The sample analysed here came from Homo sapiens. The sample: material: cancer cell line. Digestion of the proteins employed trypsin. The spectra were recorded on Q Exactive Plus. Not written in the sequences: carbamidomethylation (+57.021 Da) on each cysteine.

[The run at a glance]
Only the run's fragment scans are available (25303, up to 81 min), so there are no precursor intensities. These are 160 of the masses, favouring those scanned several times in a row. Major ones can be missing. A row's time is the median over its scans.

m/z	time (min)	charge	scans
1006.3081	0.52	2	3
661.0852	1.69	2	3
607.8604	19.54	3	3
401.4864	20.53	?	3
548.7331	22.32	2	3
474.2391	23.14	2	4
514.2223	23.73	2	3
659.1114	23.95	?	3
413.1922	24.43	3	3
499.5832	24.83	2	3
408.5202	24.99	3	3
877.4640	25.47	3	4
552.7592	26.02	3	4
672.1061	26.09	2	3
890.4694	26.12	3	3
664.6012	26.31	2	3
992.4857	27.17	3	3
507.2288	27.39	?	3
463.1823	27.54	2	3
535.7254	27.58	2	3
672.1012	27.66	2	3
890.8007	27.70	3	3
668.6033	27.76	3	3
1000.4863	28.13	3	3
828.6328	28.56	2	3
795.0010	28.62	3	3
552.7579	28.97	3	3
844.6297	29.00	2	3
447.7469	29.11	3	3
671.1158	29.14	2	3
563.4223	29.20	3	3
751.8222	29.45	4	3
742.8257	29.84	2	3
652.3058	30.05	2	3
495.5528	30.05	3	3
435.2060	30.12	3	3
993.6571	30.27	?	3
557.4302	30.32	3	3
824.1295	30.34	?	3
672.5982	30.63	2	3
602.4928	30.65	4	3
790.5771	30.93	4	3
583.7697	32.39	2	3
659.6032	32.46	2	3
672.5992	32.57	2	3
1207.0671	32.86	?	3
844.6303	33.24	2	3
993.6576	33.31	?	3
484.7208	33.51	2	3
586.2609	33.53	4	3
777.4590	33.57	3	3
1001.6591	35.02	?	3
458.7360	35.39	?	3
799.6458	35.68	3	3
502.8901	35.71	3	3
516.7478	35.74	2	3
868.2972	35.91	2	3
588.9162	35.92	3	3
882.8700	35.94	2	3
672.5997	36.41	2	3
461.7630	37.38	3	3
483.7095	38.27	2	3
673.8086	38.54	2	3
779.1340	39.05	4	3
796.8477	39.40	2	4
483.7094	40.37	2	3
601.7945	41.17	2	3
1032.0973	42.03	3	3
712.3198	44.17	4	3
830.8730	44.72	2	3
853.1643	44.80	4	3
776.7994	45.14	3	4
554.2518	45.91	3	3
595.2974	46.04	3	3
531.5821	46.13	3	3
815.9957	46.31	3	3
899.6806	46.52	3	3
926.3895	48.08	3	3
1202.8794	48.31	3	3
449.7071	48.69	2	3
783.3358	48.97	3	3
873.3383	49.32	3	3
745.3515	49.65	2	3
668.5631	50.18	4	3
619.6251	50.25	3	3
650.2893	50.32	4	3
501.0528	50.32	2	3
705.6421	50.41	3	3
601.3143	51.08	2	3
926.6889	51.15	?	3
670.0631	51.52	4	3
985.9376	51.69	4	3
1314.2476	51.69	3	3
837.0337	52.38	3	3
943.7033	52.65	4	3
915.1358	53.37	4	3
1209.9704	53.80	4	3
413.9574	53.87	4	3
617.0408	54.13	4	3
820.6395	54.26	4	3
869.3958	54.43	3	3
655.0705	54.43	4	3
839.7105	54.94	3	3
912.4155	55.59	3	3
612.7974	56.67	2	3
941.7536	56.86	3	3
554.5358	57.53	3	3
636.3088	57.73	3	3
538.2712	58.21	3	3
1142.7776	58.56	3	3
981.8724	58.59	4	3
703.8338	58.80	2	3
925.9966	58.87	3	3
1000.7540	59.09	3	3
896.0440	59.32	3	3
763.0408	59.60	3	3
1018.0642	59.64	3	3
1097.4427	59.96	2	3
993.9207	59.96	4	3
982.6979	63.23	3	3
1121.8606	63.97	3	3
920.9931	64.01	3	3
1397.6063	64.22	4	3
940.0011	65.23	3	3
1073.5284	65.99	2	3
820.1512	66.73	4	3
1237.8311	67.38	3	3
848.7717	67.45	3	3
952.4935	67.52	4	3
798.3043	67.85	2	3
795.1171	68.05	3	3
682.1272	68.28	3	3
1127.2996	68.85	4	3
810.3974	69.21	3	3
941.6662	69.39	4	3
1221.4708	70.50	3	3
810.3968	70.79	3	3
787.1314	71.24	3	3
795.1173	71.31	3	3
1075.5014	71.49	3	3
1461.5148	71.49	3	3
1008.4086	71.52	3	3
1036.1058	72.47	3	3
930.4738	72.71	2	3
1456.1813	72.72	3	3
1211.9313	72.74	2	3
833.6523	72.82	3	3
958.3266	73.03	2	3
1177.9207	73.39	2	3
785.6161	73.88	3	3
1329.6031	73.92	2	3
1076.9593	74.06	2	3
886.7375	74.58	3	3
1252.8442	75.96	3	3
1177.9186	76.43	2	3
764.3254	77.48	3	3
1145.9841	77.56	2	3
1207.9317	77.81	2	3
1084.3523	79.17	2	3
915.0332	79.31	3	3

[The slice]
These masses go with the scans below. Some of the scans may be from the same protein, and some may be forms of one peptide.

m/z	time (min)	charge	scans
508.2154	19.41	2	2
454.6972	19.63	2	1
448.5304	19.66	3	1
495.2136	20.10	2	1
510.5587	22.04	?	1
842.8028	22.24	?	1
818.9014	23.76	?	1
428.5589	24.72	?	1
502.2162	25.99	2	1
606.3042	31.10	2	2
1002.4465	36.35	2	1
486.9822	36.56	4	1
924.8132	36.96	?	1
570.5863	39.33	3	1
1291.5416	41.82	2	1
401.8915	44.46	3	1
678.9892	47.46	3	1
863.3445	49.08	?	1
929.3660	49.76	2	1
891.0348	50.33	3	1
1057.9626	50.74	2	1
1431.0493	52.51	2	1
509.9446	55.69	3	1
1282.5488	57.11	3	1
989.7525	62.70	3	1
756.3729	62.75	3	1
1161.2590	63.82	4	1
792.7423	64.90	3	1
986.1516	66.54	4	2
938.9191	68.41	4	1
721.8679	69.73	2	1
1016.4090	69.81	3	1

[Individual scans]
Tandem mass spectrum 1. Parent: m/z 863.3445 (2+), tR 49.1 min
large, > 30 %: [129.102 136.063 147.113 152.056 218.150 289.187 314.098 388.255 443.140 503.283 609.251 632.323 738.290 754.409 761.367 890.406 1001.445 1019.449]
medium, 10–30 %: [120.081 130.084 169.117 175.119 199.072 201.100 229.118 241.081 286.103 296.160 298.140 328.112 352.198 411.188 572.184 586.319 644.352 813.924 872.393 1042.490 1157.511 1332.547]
Proposed peptide: [-17.0265]-QALDS[+79.9663]EEEEEDVAAK
Posterior probability: 0.99
Protein: Reticulophagy regulator 2 (RETREG2, Q8NC44)
Assigned peaks: y1-18 (129.10), y1-17 (130.08), y1 (147.11), y2 (218.15), int. LD (229.12), y3 (289.19), b3 (296.16), y4 (388.26), b4 (411.19), y5 (503.28), b6-98 (609.25), y6 (632.32), b7-98 (738.29), y7 (761.37), y8-18 (872.39), y8 (890.41), y9-18 (1001.45), y9 (1019.45), y12-98 (1332.55)

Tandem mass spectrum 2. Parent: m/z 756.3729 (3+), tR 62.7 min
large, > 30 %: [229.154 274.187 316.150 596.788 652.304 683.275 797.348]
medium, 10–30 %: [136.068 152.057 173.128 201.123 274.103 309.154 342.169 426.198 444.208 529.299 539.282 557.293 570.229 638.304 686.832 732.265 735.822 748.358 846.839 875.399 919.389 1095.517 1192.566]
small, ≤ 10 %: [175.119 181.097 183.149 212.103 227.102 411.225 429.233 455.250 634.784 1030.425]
Proposed peptide: SLDLLAALPT[+79.9663]PPHNQTEDVR
Posterior probability: 0.90
Protein: Histone-lysine N-methyltransferase 2D (KMT2D, O14686)
Assigned peaks: a2 (173.13), y1 (175.12), b2 (201.12), y2 (274.19), b3 (316.15), b4-18 (411.23), b4 (429.23), y10^2 (596.79), y11-98^2 (638.30), y12-98^2 (686.83), y12^2 (735.82), y9 (1095.52), y10 (1192.57)

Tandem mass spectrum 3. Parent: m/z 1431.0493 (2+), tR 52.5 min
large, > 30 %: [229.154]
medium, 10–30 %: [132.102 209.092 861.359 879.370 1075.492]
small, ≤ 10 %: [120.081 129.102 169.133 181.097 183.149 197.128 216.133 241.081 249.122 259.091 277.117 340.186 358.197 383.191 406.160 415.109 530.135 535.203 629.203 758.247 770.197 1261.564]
Proposed peptide: FEEESKEPVADEEEEDS[+79.9663]DDDVEPI
Posterior probability: 0.90
Protein: Methylosome subunit pICln (CLNS1A, P54105)
Assigned peaks: Imm-F (120.08), y1 (132.10), int. PV-28 (169.13), int. PV (197.13), int. SK (216.13), y2 (229.15), int. EE-18 (241.08), a2 (249.12), int. EE (259.09), b2 (277.12), y3-18 (340.19), y3 (358.20), int. PVAD (383.19), b3 (406.16), b4 (535.20), b7-18 (861.36), b7 (879.37), b9 (1075.49), b11 (1261.56)

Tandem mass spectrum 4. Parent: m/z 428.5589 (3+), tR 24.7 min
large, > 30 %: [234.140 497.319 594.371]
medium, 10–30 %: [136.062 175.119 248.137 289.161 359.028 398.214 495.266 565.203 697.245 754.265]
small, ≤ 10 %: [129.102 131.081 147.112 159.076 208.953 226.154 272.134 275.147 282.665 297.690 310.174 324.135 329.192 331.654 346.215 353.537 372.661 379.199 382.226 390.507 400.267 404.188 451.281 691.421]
Proposed peptide: RTAS[+79.9663]PPPPPKR
Posterior probability: 0.98
Protein: Serine/arginine repetitive matrix protein 1 (SRRM1, Q8IYB3)
Assigned peaks: y1 (175.12), b5-98^2 (248.14), y5^2 (297.69), b3 (329.19), y6^2 (346.22), b4-98 (398.21), y3 (400.27), b5-98 (495.27), y4 (497.32), y5 (594.37), y6 (691.42)

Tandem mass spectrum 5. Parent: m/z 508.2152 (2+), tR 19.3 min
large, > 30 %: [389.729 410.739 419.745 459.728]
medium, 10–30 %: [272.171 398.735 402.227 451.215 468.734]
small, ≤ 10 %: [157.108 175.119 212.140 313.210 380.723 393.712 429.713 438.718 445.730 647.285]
Proposed peptide: RRS[+79.9663]PS[+79.9663]PR
Posterior probability: 0.90
Protein: Serine/arginine repetitive matrix protein 1 (SRRM1, Q8IYB3) (or a close relative)
Assigned peaks: y1-18 (157.11), y1 (175.12), y2 (272.17), b2 (313.21)

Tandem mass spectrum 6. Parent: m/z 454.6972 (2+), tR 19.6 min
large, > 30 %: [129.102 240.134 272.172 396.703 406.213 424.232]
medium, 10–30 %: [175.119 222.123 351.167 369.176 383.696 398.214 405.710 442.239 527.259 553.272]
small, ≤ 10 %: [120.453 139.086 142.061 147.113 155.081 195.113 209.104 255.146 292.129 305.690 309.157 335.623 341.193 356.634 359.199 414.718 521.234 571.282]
Proposed peptide: [-17.0265]-QKETS[+79.9663]PR
Posterior probability: 0.75
Lower-ranked matches: [-17.0265]-QKET[+79.9663]SPR (prob. 0.25)
Protein: Serine/arginine repetitive matrix protein 1 (SRRM1, Q8IYB3)
Assigned peaks under the best match: y1 (175.12), b2-18 (222.12), b2 (240.13), y2-17 (255.15), y2 (272.17), y3-98 (341.19), b3-18 (351.17), b3 (369.18), p-98^2 (405.71), y4-98 (442.24), y5-98 (571.28)

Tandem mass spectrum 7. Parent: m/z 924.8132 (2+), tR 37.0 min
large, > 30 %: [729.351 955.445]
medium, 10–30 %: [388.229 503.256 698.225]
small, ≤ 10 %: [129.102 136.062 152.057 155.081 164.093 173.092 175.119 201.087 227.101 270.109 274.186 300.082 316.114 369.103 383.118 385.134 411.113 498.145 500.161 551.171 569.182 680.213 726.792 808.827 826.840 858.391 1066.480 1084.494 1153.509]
Proposed peptide: AEDS[+79.9663]DS[+79.9663]EPEPEDNVR
Posterior probability: 0.99
Protein: 5'-3' exoribonuclease 2 (XRN2, Q9H0D6)
Assigned peaks: a2 (173.09), y1 (175.12), b2 (201.09), int. EP (227.10), y2 (274.19), b3 (316.11), b4-98 (385.13), y3 (388.23), b5-98 (500.16), y4 (503.26), y6 (729.35), y7 (858.39), y8 (955.45), y9-18 (1066.48), y9 (1084.49), y10-98 (1153.51)

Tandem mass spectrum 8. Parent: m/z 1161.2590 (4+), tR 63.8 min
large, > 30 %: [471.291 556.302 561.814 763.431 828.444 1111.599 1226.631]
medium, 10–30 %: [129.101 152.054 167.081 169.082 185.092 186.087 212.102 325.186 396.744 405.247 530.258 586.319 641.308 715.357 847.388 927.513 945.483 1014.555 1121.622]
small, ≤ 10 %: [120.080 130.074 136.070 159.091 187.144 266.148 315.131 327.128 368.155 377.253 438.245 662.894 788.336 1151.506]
Proposed peptide: GQEPNDTNQYLKPPSRPS[+79.9663]PDSSES[+79.9663]DWETLDPSVLEDPNLK
Posterior probability: 0.15
Lower-ranked matches: GQEPNDTNQYLKPPSRPS[+79.9663]PDSS[+79.9663]ESDWETLDPSVLEDPNLK (prob. 0.10); GQEPNDTNQYLKPPSRPS[+79.9663]PDS[+79.9663]SESDWETLDPSVLEDPNLK (prob. 0.10); GQEPNDTNQYLKPPS[+79.9663]RPS[+79.9663]PDSSESDWETLDPSVLEDPNLK (prob. 0.05); none of these (prob. 0.60)
Protein: Late secretory pathway protein AVL9 homolog (AVL9, Q8NBF6), if the peptide is right
Assigned peaks under the best match: y1-18 (129.10), Imm-W (159.09), int. PS-18 (167.08), int. PS (185.09), b2 (186.09), int. PN (212.10), b3 (315.13), int. PNL (325.19), int. PND (327.13), int. YLK (405.25), int. PPSR (438.25), y4 (471.29), int. WETL (530.26), y10^2 (556.30), y5 (586.32), y6 (715.36), y7 (828.44), y8 (927.51), y9 (1014.56), y10 (1111.60), b20^2 (1151.51), y11 (1226.63)

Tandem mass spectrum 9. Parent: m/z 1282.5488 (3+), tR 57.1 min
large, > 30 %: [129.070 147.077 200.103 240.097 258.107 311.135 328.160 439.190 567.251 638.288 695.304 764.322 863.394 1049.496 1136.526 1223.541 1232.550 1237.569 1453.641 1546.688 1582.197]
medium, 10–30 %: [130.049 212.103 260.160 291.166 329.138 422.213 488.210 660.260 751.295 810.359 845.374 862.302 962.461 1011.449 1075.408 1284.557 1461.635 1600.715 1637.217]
Proposed peptide: EQAQQAGLDDEVPHGQESDLFSETSSVVS[+79.9663]GSEMSGK
Posterior probability: 0.55
Lower-ranked matches: EQAQQAGLDDEVPHGQESDLFSETSSVVSGS[+79.9663]EMSGK (prob. 0.35)
Protein: Elongator complex protein 1 (ELP1, O95163)
Assigned peaks under the best match: int. QA (200.10), b2-18 (240.10), b2 (258.11), y3 (291.17), b3-18 (311.14), int. QAQ (328.16), y4 (422.21), b4-18 (439.19), b5-18 (567.25), y6 (638.29), y7 (695.30), y8-98 (764.32), y8 (862.30), y9-98 (863.39), y10-98 (962.46), y11-98 (1049.50), y12-98 (1136.53), y24-98^2 (1232.55), y13-98 (1237.57), b12 (1284.56), y15-98 (1453.64), y28-98^2 (1461.64), y30-98^2 (1546.69), y31-98^2 (1582.20), y16-98 (1600.72)

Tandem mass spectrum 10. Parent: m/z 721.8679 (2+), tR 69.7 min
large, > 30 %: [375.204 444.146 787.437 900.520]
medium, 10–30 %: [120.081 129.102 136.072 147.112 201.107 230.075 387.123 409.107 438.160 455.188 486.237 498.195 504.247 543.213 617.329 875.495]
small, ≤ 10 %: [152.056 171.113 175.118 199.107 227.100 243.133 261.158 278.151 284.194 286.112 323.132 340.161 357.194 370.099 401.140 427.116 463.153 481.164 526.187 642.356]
Proposed peptide: [+43.0058]-DNNGVIGLLEPMK
Posterior probability: 0.65
Lower-ranked matches: none of these (prob. 0.35)
Protein: Regulator of chromosome condensation (RCC1, P18754), if the peptide is right
Assigned peaks: y1-18 (129.10), y1 (147.11), int. IG (171.11), int. EP-28 (199.11), int. EP (227.10), int. LE (243.13), y2 (278.15), int. IGL (284.19), int. NNG (286.11), y6-17^2 (357.19), b3-17 (370.10), y3 (375.20), b3 (387.12), b4-17 (427.12), b4 (444.15), y4-18 (486.24), y4 (504.25), b5-17 (526.19), b5 (543.21), y5 (617.33), y7 (787.44), y8 (900.52)

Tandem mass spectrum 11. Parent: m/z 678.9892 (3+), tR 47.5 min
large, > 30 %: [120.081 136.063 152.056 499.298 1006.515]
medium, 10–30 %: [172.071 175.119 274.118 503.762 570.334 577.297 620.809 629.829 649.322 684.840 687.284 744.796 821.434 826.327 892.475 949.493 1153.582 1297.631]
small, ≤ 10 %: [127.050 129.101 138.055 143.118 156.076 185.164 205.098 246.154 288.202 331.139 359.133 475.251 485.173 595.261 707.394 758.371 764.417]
Proposed peptide: GNFGGSFAGSFGGAGGHAPGVAR
Posterior probability: 0.99
Protein: Heterogeneous nuclear ribonucleoprotein M (HNRNPM, P52272)
Assigned peaks: Imm-F (120.08), b2 (172.07), y1 (175.12), int. FG (205.10), y2 (246.15), b4-17 (359.13), y11^2 (475.25), y5 (499.30), y12^2 (503.76), y6 (570.33), y13^2 (577.30), y14^2 (620.81), y15^2 (649.32), y16^2 (684.84), y7 (707.39), y17^2 (758.37), y8 (764.42), y9 (821.43), y10 (892.48), y11 (949.49), y12 (1006.52), y13 (1153.58), y15 (1297.63)

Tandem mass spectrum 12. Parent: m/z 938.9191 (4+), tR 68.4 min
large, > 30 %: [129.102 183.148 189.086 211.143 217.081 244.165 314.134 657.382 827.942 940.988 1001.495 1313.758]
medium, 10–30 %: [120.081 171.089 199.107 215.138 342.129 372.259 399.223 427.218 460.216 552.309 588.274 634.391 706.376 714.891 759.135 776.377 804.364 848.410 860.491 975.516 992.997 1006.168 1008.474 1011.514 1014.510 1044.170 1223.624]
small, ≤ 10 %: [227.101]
Proposed peptide: SEPLPTFNQFS[+79.9663]PIS[+79.9663]S[+79.9663]PEPEDPIKDNGFGIKPK
Posterior probability: 0.45
Lower-ranked matches: SEPLPT[+79.9663]FNQFS[+79.9663]PISS[+79.9663]PEPEDPIKDNGFGIKPK (prob. 0.35); SEPLPT[+79.9663]FNQFS[+79.9663]PIS[+79.9663]SPEPEDPIKDNGFGIKPK (prob. 0.05); none of these (prob. 0.15)
Protein: Zinc finger protein 592 (ZNF592, Q92610)
Assigned peaks under the best match: Imm-F (120.08), y1-18 (129.10), int. PL-28 (183.15), a2 (189.09), int. PT (199.11), int. PL (211.14), b2 (217.08), int. EP (227.10), y2 (244.17), b3 (314.13), int. PED (342.13), y3 (372.26), a4 (399.22), b4 (427.22), int. PTFN (460.22), y10^2 (552.31), int. PTFNQ (588.27), y12^2 (657.38), y13-17^2 (706.38), y13^2 (714.89), y15^2 (827.94), y8 (860.49), y17^2 (940.99), y9 (975.52), y12 (1313.76)

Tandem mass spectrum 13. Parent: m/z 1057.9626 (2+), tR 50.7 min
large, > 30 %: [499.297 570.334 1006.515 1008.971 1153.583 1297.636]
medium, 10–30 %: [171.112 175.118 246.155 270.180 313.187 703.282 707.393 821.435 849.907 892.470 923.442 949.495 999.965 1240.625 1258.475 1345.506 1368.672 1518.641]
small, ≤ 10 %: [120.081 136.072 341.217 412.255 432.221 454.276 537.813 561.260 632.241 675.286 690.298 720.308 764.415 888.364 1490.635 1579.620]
Relative to scan 11, this peptide measures about 79.96 Da heavier. Shared peaks include that scan's y7, y8, y9, y10, y11, y12, y13 and y15.
Proposed peptide: GNFGGS[+79.9663]FAGSFGGAGGHAPGVAR
Posterior probability: 0.99
Protein: Heterogeneous nuclear ribonucleoprotein M (HNRNPM, P52272)
Assigned peaks: Imm-F (120.08), int. VA (171.11), y1 (175.12), y2 (246.16), y5 (499.30), y6 (570.33), y7 (707.39), b8-98 (720.31), y8 (764.42), y9 (821.44), y20-98^2 (849.91), y10 (892.47), y21-98^2 (923.44), y11 (949.50), y12 (1006.52), p-98^2 (1008.97), y13 (1153.58), y14 (1240.63), y15 (1297.64), y16 (1368.67), b18-98 (1518.64)

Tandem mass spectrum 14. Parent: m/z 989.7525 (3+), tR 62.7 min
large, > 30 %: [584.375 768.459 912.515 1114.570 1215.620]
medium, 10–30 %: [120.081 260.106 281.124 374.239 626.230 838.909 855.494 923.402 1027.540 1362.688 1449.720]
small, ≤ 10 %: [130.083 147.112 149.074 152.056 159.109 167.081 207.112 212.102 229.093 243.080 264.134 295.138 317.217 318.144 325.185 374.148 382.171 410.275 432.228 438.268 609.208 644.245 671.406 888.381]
Proposed peptide: MQNNSS[+79.9663]PSIS[+79.9663]PNTSFTSDGSPSPLGGIK
Posterior probability: 0.55
Lower-ranked matches: MQNNS[+79.9663]SPSIS[+79.9663]PNTSFTSDGSPSPLGGIK (prob. 0.15); MQNNSSPS[+79.9663]IS[+79.9663]PNTSFTSDGSPSPLGGIK (prob. 0.10); MQNNSS[+79.9663]PS[+79.9663]ISPNTSFTSDGSPSPLGGIK (prob. 0.10)
Protein: 5'-3' exoribonuclease 2 (XRN2, Q9H0D6)
Assigned peaks under the best match: Imm-F (120.08), y1 (147.11), int. PN (212.10), int. NN (229.09), b2-17 (243.08), b2 (260.11), y3 (317.22), int. PLGG (325.19), b3 (374.15), y4 (374.24), int. PLGGI (438.27), y6 (584.38), b6-98 (644.25), y7 (671.41), y8 (768.46), y9 (855.49), y10 (912.52), y11 (1027.54), y12 (1114.57), y13 (1215.62), y14 (1362.69), y15 (1449.72)

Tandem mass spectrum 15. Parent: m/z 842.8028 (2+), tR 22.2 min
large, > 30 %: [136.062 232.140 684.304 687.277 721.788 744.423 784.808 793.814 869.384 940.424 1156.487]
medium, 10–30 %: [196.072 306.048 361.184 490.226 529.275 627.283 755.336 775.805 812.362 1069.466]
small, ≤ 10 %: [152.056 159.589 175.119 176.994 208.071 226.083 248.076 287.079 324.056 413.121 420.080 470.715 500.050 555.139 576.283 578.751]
Proposed peptide: GSS[+79.9663]GCSEAGGAGHEEGR
Posterior probability: 0.95
Protein: (E3-independent) E2 ubiquitin-conjugating enzyme (UBE2O, Q9C0C9)
Assigned peaks: y1 (175.12), y2 (232.14), y3 (361.18), y10^2 (470.72), y4 (490.23), y12^2 (578.75), y5 (627.28), y6 (684.30), y14^2 (687.28), y15-98^2 (721.79), y7 (755.34), p-98^2 (793.81), y8 (812.36), y9 (869.38), y10 (940.42), y11 (1069.47), y12 (1156.49)

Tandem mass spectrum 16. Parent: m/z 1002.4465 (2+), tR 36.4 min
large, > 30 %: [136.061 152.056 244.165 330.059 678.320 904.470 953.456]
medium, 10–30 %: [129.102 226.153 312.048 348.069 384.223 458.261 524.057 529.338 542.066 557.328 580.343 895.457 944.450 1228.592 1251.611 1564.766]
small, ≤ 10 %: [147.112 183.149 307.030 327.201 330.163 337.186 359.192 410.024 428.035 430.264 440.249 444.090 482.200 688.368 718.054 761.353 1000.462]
Proposed peptide: KTEVVMNSQQT[+79.9663]PVGT[+79.9663]PK
Posterior probability: 0.90
Lower-ranked matches: KTEVVMNS[+79.9663]QQTPVGT[+79.9663]PK (prob. 0.10)
Protein: Paralemmin-1 (PALM, O75781)
Assigned peaks under the best match: y1-18 (129.10), y1 (147.11), y2-18 (226.15), y2 (244.17), y3-98 (327.20), int. TEV (330.16), b3 (359.19), y4-98 (384.22), a4 (430.26), b4-18 (440.25), b4 (458.26), y4 (482.20), b5 (557.33), y6-98 (580.34), y6 (678.32), b6 (688.37), y7-98 (761.35), p-98^2 (953.46), b11-98 (1228.59)

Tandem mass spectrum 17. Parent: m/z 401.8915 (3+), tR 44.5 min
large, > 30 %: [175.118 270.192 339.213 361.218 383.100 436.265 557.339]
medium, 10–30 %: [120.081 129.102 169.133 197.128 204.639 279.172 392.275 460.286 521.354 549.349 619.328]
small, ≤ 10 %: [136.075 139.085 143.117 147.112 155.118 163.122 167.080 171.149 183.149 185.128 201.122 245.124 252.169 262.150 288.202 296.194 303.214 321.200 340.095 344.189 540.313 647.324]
Proposed peptide: RLS[+79.9663]PLPVVSR
Posterior probability: 0.99
Protein: Histone-lysine N-methyltransferase 2D (KMT2D, O14686)
Assigned peaks: int. PV-28 (169.13), y1 (175.12), int. PV (197.13), y2-17 (245.12), y2 (262.15), b2 (270.19), y5^2 (279.17), int. PVV (296.19), b3-98 (339.21), y3-17 (344.19), y3 (361.22), b4-98 (436.27), y4 (460.29), y5-17 (540.31), b5-98 (549.35), y5 (557.34), a5 (619.33), b5 (647.32)

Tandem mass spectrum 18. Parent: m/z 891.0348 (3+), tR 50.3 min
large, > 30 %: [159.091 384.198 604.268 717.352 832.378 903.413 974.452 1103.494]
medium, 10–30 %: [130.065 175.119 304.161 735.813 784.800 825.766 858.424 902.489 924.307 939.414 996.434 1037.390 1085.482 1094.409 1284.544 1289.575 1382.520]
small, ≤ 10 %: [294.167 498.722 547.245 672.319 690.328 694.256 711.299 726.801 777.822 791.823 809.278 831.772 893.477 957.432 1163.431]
Proposed peptide: RSAS[+79.9663]PDDDLGSSNWEAADLGNEER
Posterior probability: 0.80
Lower-ranked matches: RS[+79.9663]ASPDDDLGSSNWEAADLGNEER (prob. 0.15)
Protein: Small acidic protein (SMAP, O00193)
Assigned peaks under the best match: Imm-W (159.09), y1 (175.12), y2 (304.16), b4-98 (384.20), b10-98^2 (498.72), y4 (547.25), y5 (604.27), b6 (694.26), b7-98 (711.30), y6 (717.35), b14-98^2 (735.81), b14^2 (784.80), b7 (809.28), y7 (832.38), y8 (903.41), b8 (924.31), b9-98 (939.41), y9-17 (957.43), y9 (974.45), b10-98 (996.43), b9 (1037.39), y10-18 (1085.48), b10 (1094.41), y10 (1103.49), b11-18 (1163.43), b13-98 (1284.54), y11 (1289.58), b13 (1382.52)

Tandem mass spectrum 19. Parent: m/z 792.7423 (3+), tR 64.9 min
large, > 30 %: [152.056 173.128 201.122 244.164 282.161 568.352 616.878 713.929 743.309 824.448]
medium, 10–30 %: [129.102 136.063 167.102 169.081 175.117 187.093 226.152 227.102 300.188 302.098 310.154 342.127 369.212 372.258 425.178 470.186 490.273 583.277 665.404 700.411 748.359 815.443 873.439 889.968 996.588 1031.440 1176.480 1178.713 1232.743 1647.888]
Proposed peptide: SIVSLMPEDQIS[+79.9663]PVSEVLKPK
Posterior probability: 0.85
Lower-ranked matches: none of these (prob. 0.15)
Protein: Protein PRR14L (PRR14L, Q5THK1)
Assigned peaks: y1-18 (129.10), a2 (173.13), b2 (201.12), y2-18 (226.15), y2 (244.16), b3 (300.19), int. PED (342.13), b4-18 (369.21), y3 (372.26), int. PEDQ (470.19), y15-98^2 (824.45), y15^2 (873.44), y16-98^2 (889.97), y11-98 (1178.71), y15-98 (1647.89)

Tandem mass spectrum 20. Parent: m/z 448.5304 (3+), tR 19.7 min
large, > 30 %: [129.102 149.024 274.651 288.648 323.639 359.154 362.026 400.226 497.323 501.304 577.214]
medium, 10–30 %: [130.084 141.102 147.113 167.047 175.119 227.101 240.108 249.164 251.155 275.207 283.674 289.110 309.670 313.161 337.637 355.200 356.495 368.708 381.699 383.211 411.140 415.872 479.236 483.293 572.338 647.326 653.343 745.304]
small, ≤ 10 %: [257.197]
Proposed peptide: SRS[+79.9663]PS[+79.9663]PAPEKK
Posterior probability: 0.65
Lower-ranked matches: S[+79.9663]RSPS[+79.9663]PAPEKK (prob. 0.30)
Protein: Serine/arginine repetitive matrix protein 1 (SRRM1, Q8IYB3)
Assigned peaks under the best match: y1-18 (129.10), y1-17 (130.08), y1 (147.11), y4^2 (251.16), y2-18 (257.20), y2 (275.21), b5-98^2 (289.11), b3-98 (313.16), b6-98^2 (337.64), int. PEK (355.20), b3 (411.14), p-98^3 (415.87), y4-18 (483.29), y4 (501.30), y5 (572.34), b5-98 (577.21), b7-98 (745.30)

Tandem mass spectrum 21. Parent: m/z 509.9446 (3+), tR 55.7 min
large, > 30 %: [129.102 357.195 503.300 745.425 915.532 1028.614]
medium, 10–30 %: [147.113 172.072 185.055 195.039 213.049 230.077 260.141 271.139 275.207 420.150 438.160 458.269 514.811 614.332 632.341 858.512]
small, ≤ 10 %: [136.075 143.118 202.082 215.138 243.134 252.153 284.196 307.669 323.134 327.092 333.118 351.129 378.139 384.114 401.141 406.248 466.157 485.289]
Proposed peptide: DNNGVIGLLEPMKK
Posterior probability: 0.99
Protein: Regulator of chromosome condensation (RCC1, P18754)
Assigned peaks: y1-18 (129.10), y1 (147.11), int. NG (172.07), a2 (202.08), b2-17 (213.05), int. LE-28 (215.14), b2 (230.08), int. LE (243.13), y4^2 (252.15), int. MK (260.14), int. NGV (271.14), y2 (275.21), int. IGL (284.20), y5-18^2 (307.67), b3-17 (327.09), int. PMK (357.20), b4-17 (384.11), b4 (401.14), y3 (406.25), y8^2 (458.27), y4-18 (485.29), y4 (503.30), y9^2 (514.81), y5-18 (614.33), y5 (632.34), y6 (745.43), y7 (858.51), y8 (915.53), y9 (1028.61)

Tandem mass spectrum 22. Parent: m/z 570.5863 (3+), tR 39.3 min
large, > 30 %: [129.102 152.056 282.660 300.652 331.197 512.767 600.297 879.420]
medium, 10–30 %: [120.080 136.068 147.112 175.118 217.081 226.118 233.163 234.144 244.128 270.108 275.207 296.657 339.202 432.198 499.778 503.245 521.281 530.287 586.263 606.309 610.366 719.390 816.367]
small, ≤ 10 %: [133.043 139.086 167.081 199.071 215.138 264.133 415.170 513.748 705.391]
Proposed peptide: DKLCS[+79.9663]PLSEPGDPSK
Posterior probability: 0.99
Protein: Zinc finger protein 318 (ZNF318, Q5VUA4)
Assigned peaks: y1-18 (129.10), Imm-C(cam) (133.04), y1 (147.11), int. SE-18 (199.07), int. SE (217.08), b2-18 (226.12), y2 (234.14), b2 (244.13), int. PGD (270.11), y6^2 (300.65), y3 (331.20), b3-18 (339.20), y5 (503.25), b5-98 (586.26), y6 (600.30), y8 (816.37)

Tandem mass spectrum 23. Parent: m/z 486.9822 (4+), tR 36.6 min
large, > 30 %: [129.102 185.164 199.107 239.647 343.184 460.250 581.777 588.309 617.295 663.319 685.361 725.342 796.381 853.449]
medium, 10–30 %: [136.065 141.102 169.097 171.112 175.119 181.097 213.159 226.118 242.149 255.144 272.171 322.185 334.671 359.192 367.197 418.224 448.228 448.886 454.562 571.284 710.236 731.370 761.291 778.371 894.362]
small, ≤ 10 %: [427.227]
Proposed peptide: SDKS[+79.9663]PDLAPTPAPQSTPR
Posterior probability: 0.85
Lower-ranked matches: S[+79.9663]DKSPDLAPTPAPQSTPR (prob. 0.15)
Protein: Eukaryotic translation initiation factor 2A (EIF2A, Q9BY44)
Assigned peaks under the best match: int. AP-28 (141.10), int. AP (169.10), int. PT-28 (171.11), y1 (175.12), int. PT-18 (181.10), int. PT (199.11), int. PQ (226.12), y2-17 (255.14), y2 (272.17), y6-17^2 (334.67), y6^2 (343.18), int. APTP (367.20), y8-18^2 (418.22), y8^2 (427.23), y4 (460.25), y5-17 (571.28), y5 (588.31), y6 (685.36), b6 (710.24), b7-98 (725.34), b8-98 (796.38), y8 (853.45), b8 (894.36)

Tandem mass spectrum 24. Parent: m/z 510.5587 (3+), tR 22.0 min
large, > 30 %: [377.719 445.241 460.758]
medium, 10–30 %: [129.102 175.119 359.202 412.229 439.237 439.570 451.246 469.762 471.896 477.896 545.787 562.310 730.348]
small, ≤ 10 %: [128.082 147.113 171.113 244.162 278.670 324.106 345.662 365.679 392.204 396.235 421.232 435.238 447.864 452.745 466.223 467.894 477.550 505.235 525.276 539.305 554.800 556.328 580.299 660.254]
Proposed peptide: RS[+79.9663]PTSS[+79.9663]PTPQRR
Posterior probability: 0.70
Lower-ranked matches: RS[+79.9663]PTS[+79.9663]SPTPQRR (prob. 0.10); none of these (prob. 0.20)
Protein: Dynamin-1 (DNM1, Q05193), if the peptide is right
Assigned peaks under the best match: y1 (175.12), y4^2 (278.67), b2 (324.11), y6^2 (377.72), y7-98^2 (412.23), p-98^3 (477.90), y4-17 (539.31), y10-98^2 (554.80), y4 (556.33)

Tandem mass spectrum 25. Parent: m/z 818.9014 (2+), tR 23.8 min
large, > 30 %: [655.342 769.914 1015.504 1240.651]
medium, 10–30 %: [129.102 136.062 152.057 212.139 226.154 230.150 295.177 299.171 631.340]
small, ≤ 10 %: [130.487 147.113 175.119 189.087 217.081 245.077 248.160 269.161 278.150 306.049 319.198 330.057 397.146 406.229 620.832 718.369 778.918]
Proposed peptide: TKS[+79.9663]PKPAESPQSATK
Posterior probability: 0.99
Protein: Zinc finger protein 318 (ZNF318, Q5VUA4)
Assigned peaks: y1-18 (129.10), y1 (147.11), int. ES-28 (189.09), b2-18 (212.14), int. ES (217.08), int. PK (226.15), b2 (230.15), y2 (248.16), b3-98 (299.17), y3 (319.20), b3 (397.15), y4 (406.23), y12^2 (620.83), y6 (631.34), y13-98^2 (655.34), y7 (718.37), p-98^2 (769.91), y10 (1015.50), y12 (1240.65)

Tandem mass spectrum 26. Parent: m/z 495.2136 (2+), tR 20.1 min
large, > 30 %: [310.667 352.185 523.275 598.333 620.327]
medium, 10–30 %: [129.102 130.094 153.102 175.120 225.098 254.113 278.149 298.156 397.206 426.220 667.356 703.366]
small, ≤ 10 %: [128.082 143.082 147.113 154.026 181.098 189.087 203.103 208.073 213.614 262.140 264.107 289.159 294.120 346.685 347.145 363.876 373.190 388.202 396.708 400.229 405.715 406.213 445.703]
Proposed peptide: STT[+79.9663]PPHNR
Posterior probability: 0.99
Protein: Ral GTPase-activating protein subunit beta (RALGAPB, Q86X10)
Assigned peaks: y1 (175.12), b2 (189.09), y4^2 (262.14), y2 (289.16), y5^2 (310.67), y6-98^2 (352.19), y3 (426.22), y4 (523.28), y5 (620.33), y6-98 (703.37)

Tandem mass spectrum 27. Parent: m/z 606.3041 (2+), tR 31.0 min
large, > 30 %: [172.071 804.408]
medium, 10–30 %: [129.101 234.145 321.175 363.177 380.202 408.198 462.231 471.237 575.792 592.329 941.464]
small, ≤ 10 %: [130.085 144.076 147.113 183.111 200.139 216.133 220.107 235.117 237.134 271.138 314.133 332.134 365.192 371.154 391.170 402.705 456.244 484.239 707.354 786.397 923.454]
Proposed peptide: [+43.0058]-QVHPDTGISSK
Posterior probability: 0.90
Protein: Histone H2B type 1-D (H2BC5, P58876) (or a close relative)
Assigned peaks: y1-18 (129.10), y1-17 (130.09), a1 (144.08), y1 (147.11), b1 (172.07), y2-18 (216.13), y2 (234.15), int. HP (235.12), int. VH (237.13), b2 (271.14), int. PDT (314.13), y3 (321.18), int. PDTG (371.15), a3 (380.20), b3-17 (391.17), y8^2 (402.71), b3 (408.20), y9-18^2 (462.23), y9^2 (471.24), int. PDTGI (484.24), y6 (592.33), y7 (707.35), y8-18 (786.40), y8 (804.41), y9-18 (923.45), y9 (941.46)

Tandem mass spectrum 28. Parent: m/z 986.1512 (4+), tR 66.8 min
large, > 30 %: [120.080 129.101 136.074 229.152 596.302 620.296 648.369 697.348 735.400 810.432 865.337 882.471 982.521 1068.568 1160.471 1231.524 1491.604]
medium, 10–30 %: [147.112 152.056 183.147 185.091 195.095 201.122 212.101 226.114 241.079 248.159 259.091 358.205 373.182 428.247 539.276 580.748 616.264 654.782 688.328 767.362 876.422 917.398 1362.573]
Proposed peptide: KGELMENDQDAMEYS[+79.9663]S[+79.9663]EEEEVDLQTALTGYQTK
Posterior probability: 0.40
Lower-ranked matches: KGELMENDQDAMEY[+79.9663]SS[+79.9663]EEEEVDLQTALTGYQTK (prob. 0.25); KGELMENDQDAMEY[+79.9663]S[+79.9663]SEEEEVDLQTALTGYQTK (prob. 0.20)
Protein: Probable ATP-dependent RNA helicase DDX46 (DDX46, Q7L014)
Assigned peaks under the best match: y1-18 (129.10), Imm-Y (136.07), y1 (147.11), int. EE-18 (241.08), y2 (248.16), int. EE (259.09), y3-18 (358.21), b4 (428.25), y4 (539.28), b10^2 (580.75), y5 (596.30), b11^2 (616.26), b6 (688.33), y6 (697.35), y7 (810.43), b8 (917.40), y9 (982.52), b10 (1160.47), b11 (1231.52), b12 (1362.57), b13 (1491.60)

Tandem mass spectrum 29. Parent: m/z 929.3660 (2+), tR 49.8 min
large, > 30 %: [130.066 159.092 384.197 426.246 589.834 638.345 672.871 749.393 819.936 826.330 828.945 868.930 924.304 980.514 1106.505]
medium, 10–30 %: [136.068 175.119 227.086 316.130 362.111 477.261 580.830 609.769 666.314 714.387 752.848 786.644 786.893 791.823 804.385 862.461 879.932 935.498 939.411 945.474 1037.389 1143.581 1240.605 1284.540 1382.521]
Proposed peptide: RSAS[+79.9663]PDDDLGSSNWEAA
Posterior probability: 0.80
Lower-ranked matches: RS[+79.9663]ASPDDDLGSSNWEAA (prob. 0.10)
Protein: Small acidic protein (SMAP, O00193)
Assigned peaks under the best match: Imm-W (159.09), b4-98 (384.20), b8-98 (826.33), b8 (924.30), b9-98 (939.41), b9 (1037.39), b13-98 (1284.54), b13 (1382.52)

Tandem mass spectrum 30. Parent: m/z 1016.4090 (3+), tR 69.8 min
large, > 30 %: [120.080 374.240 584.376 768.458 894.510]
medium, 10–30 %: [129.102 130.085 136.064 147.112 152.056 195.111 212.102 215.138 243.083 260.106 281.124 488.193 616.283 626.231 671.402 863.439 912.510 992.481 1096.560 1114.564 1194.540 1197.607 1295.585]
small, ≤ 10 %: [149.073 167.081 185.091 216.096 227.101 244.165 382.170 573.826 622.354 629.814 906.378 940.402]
Proposed peptide: MQNNSS[+79.9663]PSIS[+79.9663]PNTSFTSDGS[+79.9663]PSPLGGIK
Posterior probability: 0.40
Lower-ranked matches: MQNNSS[+79.9663]PS[+79.9663]ISPNTSFTSDGS[+79.9663]PSPLGGIK (prob. 0.10); MQNNSSPS[+79.9663]IS[+79.9663]PNTSFTSDGS[+79.9663]PSPLGGIK (prob. 0.05); MQNNS[+79.9663]SPSIS[+79.9663]PNTSFTSDGS[+79.9663]PSPLGGIK (prob. 0.05); none of these (prob. 0.40)
Protein: 5'-3' exoribonuclease 2 (XRN2, Q9H0D6), if the peptide is right
Assigned peaks under the best match: Imm-F (120.08), y1-18 (129.10), y1-17 (130.09), y1 (147.11), int. PS-18 (167.08), int. PS (185.09), int. PN (212.10), int. NT (216.10), b2-17 (243.08), y5^2 (244.17), b2 (260.11), y4 (374.24), b4 (488.19), y6 (584.38), y7 (671.40), y8 (768.46), y10-98 (894.51), y10 (992.48), y12-98 (1096.56), y12 (1194.54), y13-98 (1197.61), y13 (1295.59)

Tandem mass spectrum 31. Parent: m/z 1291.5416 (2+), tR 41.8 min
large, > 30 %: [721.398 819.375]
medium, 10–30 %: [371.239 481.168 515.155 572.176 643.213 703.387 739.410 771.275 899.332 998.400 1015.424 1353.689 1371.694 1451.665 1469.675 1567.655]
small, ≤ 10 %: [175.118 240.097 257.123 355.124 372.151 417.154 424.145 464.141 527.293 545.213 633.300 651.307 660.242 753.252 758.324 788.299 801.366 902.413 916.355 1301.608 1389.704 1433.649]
Proposed peptide: QENCGAQQVPAGPGTST[+79.9663]PPSS[+79.9663]PVR
Posterior probability: 0.75
Lower-ranked matches: QENCGAQQVPAGPGTST[+79.9663]PPS[+79.9663]SPVR (prob. 0.10); none of these (prob. 0.15)
Protein: tRNA-dihydrouridine(47) synthase [NAD(P)(+)]-like (DUS3L, Q96G46)
Assigned peaks under the best match: y1 (175.12), b2-18 (240.10), int. QQ (257.12), b3-17 (355.12), y3 (371.24), b3 (372.15), int. CGAQ (417.15), b4-17 (515.16), y5-98 (527.29), b5-17 (572.18), b6-17 (643.21), b6 (660.24), y7-98 (721.40), b7-17 (771.28), b7 (788.30), y7-18 (801.37), y7 (819.38), b8-17 (899.33), y8-98 (902.41), b8 (916.36), b9-17 (998.40), b9 (1015.42), y15-98 (1469.68), y15 (1567.66)

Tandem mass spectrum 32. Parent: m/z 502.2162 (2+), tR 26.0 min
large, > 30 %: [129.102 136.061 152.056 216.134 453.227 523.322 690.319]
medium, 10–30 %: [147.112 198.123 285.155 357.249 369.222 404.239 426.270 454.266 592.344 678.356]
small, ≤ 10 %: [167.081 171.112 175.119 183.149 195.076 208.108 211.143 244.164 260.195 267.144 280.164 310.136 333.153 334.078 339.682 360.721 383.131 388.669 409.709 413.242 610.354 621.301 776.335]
Proposed peptide: SKS[+79.9663]PS[+79.9663]PLK
Posterior probability: 0.85
Lower-ranked matches: S[+79.9663]KSPS[+79.9663]PLK (prob. 0.10)
Protein: Pre-mRNA cleavage complex 2 protein Pcf11 (PCF11, O94913)
Assigned peaks under the best match: y1-18 (129.10), y1 (147.11), b2-18 (198.12), b2 (216.13), y2 (260.20), b3-98 (285.16), y3 (357.25), b3 (383.13), y7-98^2 (409.71), y4-98 (426.27), p-98^2 (453.23), y5-98 (523.32), y5 (621.30), y6-98 (690.32)

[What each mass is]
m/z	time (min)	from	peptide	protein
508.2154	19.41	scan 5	RRS[+79.9663]PS[+79.9663]PR	SRRM1 (or a close relative)
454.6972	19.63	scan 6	[-17.0265]-QKETS[+79.9663]PR (site uncertain)	SRRM1
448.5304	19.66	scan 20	SRS[+79.9663]PS[+79.9663]PAPEKK (site uncertain)	SRRM1
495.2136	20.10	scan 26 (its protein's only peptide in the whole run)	STT[+79.9663]PPHNR	RALGAPB (rests on one peptide)
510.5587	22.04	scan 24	RS[+79.9663]PTSS[+79.9663]PTPQRR (uncertain)	DNM1, if the peptide is right
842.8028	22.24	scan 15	GSS[+79.9663]GCSEAGGAGHEEGR	UBE2O
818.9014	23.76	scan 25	TKS[+79.9663]PKPAESPQSATK	ZNF318
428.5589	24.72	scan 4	RTAS[+79.9663]PPPPPKR	SRRM1
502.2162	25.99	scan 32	SKS[+79.9663]PS[+79.9663]PLK (site uncertain)	PCF11
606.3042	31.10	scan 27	[+43.0058]-QVHPDTGISSK	H2BC5 (or a close relative)
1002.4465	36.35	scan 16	KTEVVMNSQQT[+79.9663]PVGT[+79.9663]PK (site uncertain)	PALM
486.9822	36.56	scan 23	SDKS[+79.9663]PDLAPTPAPQSTPR (site uncertain)	EIF2A
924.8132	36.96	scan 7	AEDS[+79.9663]DS[+79.9663]EPEPEDNVR	XRN2
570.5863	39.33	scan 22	DKLCS[+79.9663]PLSEPGDPSK	ZNF318
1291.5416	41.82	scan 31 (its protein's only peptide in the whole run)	QENCGAQQVPAGPGTST[+79.9663]PPSS[+79.9663]PVR (site uncertain)	DUS3L (rests on one peptide)
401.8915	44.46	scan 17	RLS[+79.9663]PLPVVSR	KMT2D
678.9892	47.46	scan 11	GNFGGSFAGSFGGAGGHAPGVAR	HNRNPM
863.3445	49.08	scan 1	[-17.0265]-QALDS[+79.9663]EEEEEDVAAK	RETREG2
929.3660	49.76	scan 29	RSAS[+79.9663]PDDDLGSSNWEAA (site uncertain)	SMAP
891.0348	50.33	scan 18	RSAS[+79.9663]PDDDLGSSNWEAADLGNEER (site uncertain)	SMAP
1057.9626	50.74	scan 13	GNFGGS[+79.9663]FAGSFGGAGGHAPGVAR	HNRNPM
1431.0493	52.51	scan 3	FEEESKEPVADEEEEDS[+79.9663]DDDVEPI	CLNS1A
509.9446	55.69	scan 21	DNNGVIGLLEPMKK	RCC1
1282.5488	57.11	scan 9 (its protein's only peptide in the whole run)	EQAQQAGLDDEVPHGQESDLFSETSSVVS[+79.9663]GSEMSGK (site uncertain)	ELP1 (rests on one peptide)
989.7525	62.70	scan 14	MQNNSS[+79.9663]PSIS[+79.9663]PNTSFTSDGSPSPLGGIK (site uncertain)	XRN2
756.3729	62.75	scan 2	SLDLLAALPT[+79.9663]PPHNQTEDVR	KMT2D
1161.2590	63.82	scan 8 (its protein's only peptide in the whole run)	GQEPNDTNQYLKPPSRPS[+79.9663]PDSSES[+79.9663]DWETLDPSVLEDPNLK (only a guess)	AVL9, if the peptide is right (rests on one peptide)
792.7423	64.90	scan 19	SIVSLMPEDQIS[+79.9663]PVSEVLKPK	PRR14L
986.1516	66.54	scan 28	KGELMENDQDAMEYS[+79.9663]S[+79.9663]EEEEVDLQTALTGYQTK (site uncertain)	DDX46
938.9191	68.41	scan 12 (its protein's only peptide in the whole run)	SEPLPTFNQFS[+79.9663]PIS[+79.9663]S[+79.9663]PEPEDPIKDNGFGIKPK (site uncertain)	ZNF592 (rests on one peptide)
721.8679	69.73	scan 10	[+43.0058]-DNNGVIGLLEPMK (uncertain)	RCC1, if the peptide is right
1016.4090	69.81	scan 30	MQNNSS[+79.9663]PSIS[+79.9663]PNTSFTSDGS[+79.9663]PSPLGGIK (only a guess)	XRN2, if the peptide is right

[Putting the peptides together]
- Scans 2 and 17: 2 peptides of Histone-lysine N-methyltransferase 2D (KMT2D, O14686). These scans cover residues 652-661 and 4673-4692 of its 5537 residues.
- Scans 4, 5, 6 and 20: 4 peptides of Serine/arginine repetitive matrix protein 1 (SRRM1, Q8IYB3). These scans cover residues 207-217, 537-543, 588-594 and 613-623 of its 904 residues. 1 of the peptides could also come from a close relative.
- Scans 7 and 14: 2 peptides of 5'-3' exoribonuclease 2 (XRN2, Q9H0D6). These scans cover residues 466-493 and 496-510 of its 950 residues. Scan 30 may belong here too.
- Scans 18 and 29: 2 peptides of Small acidic protein (SMAP, O00193). These scans cover residues 14-37 of its 183 residues.
- Scans 22 and 25: 2 peptides of Zinc finger protein 318 (ZNF318, Q5VUA4). These scans cover residues 1035-1049 and 2185-2199 of its 2279 residues.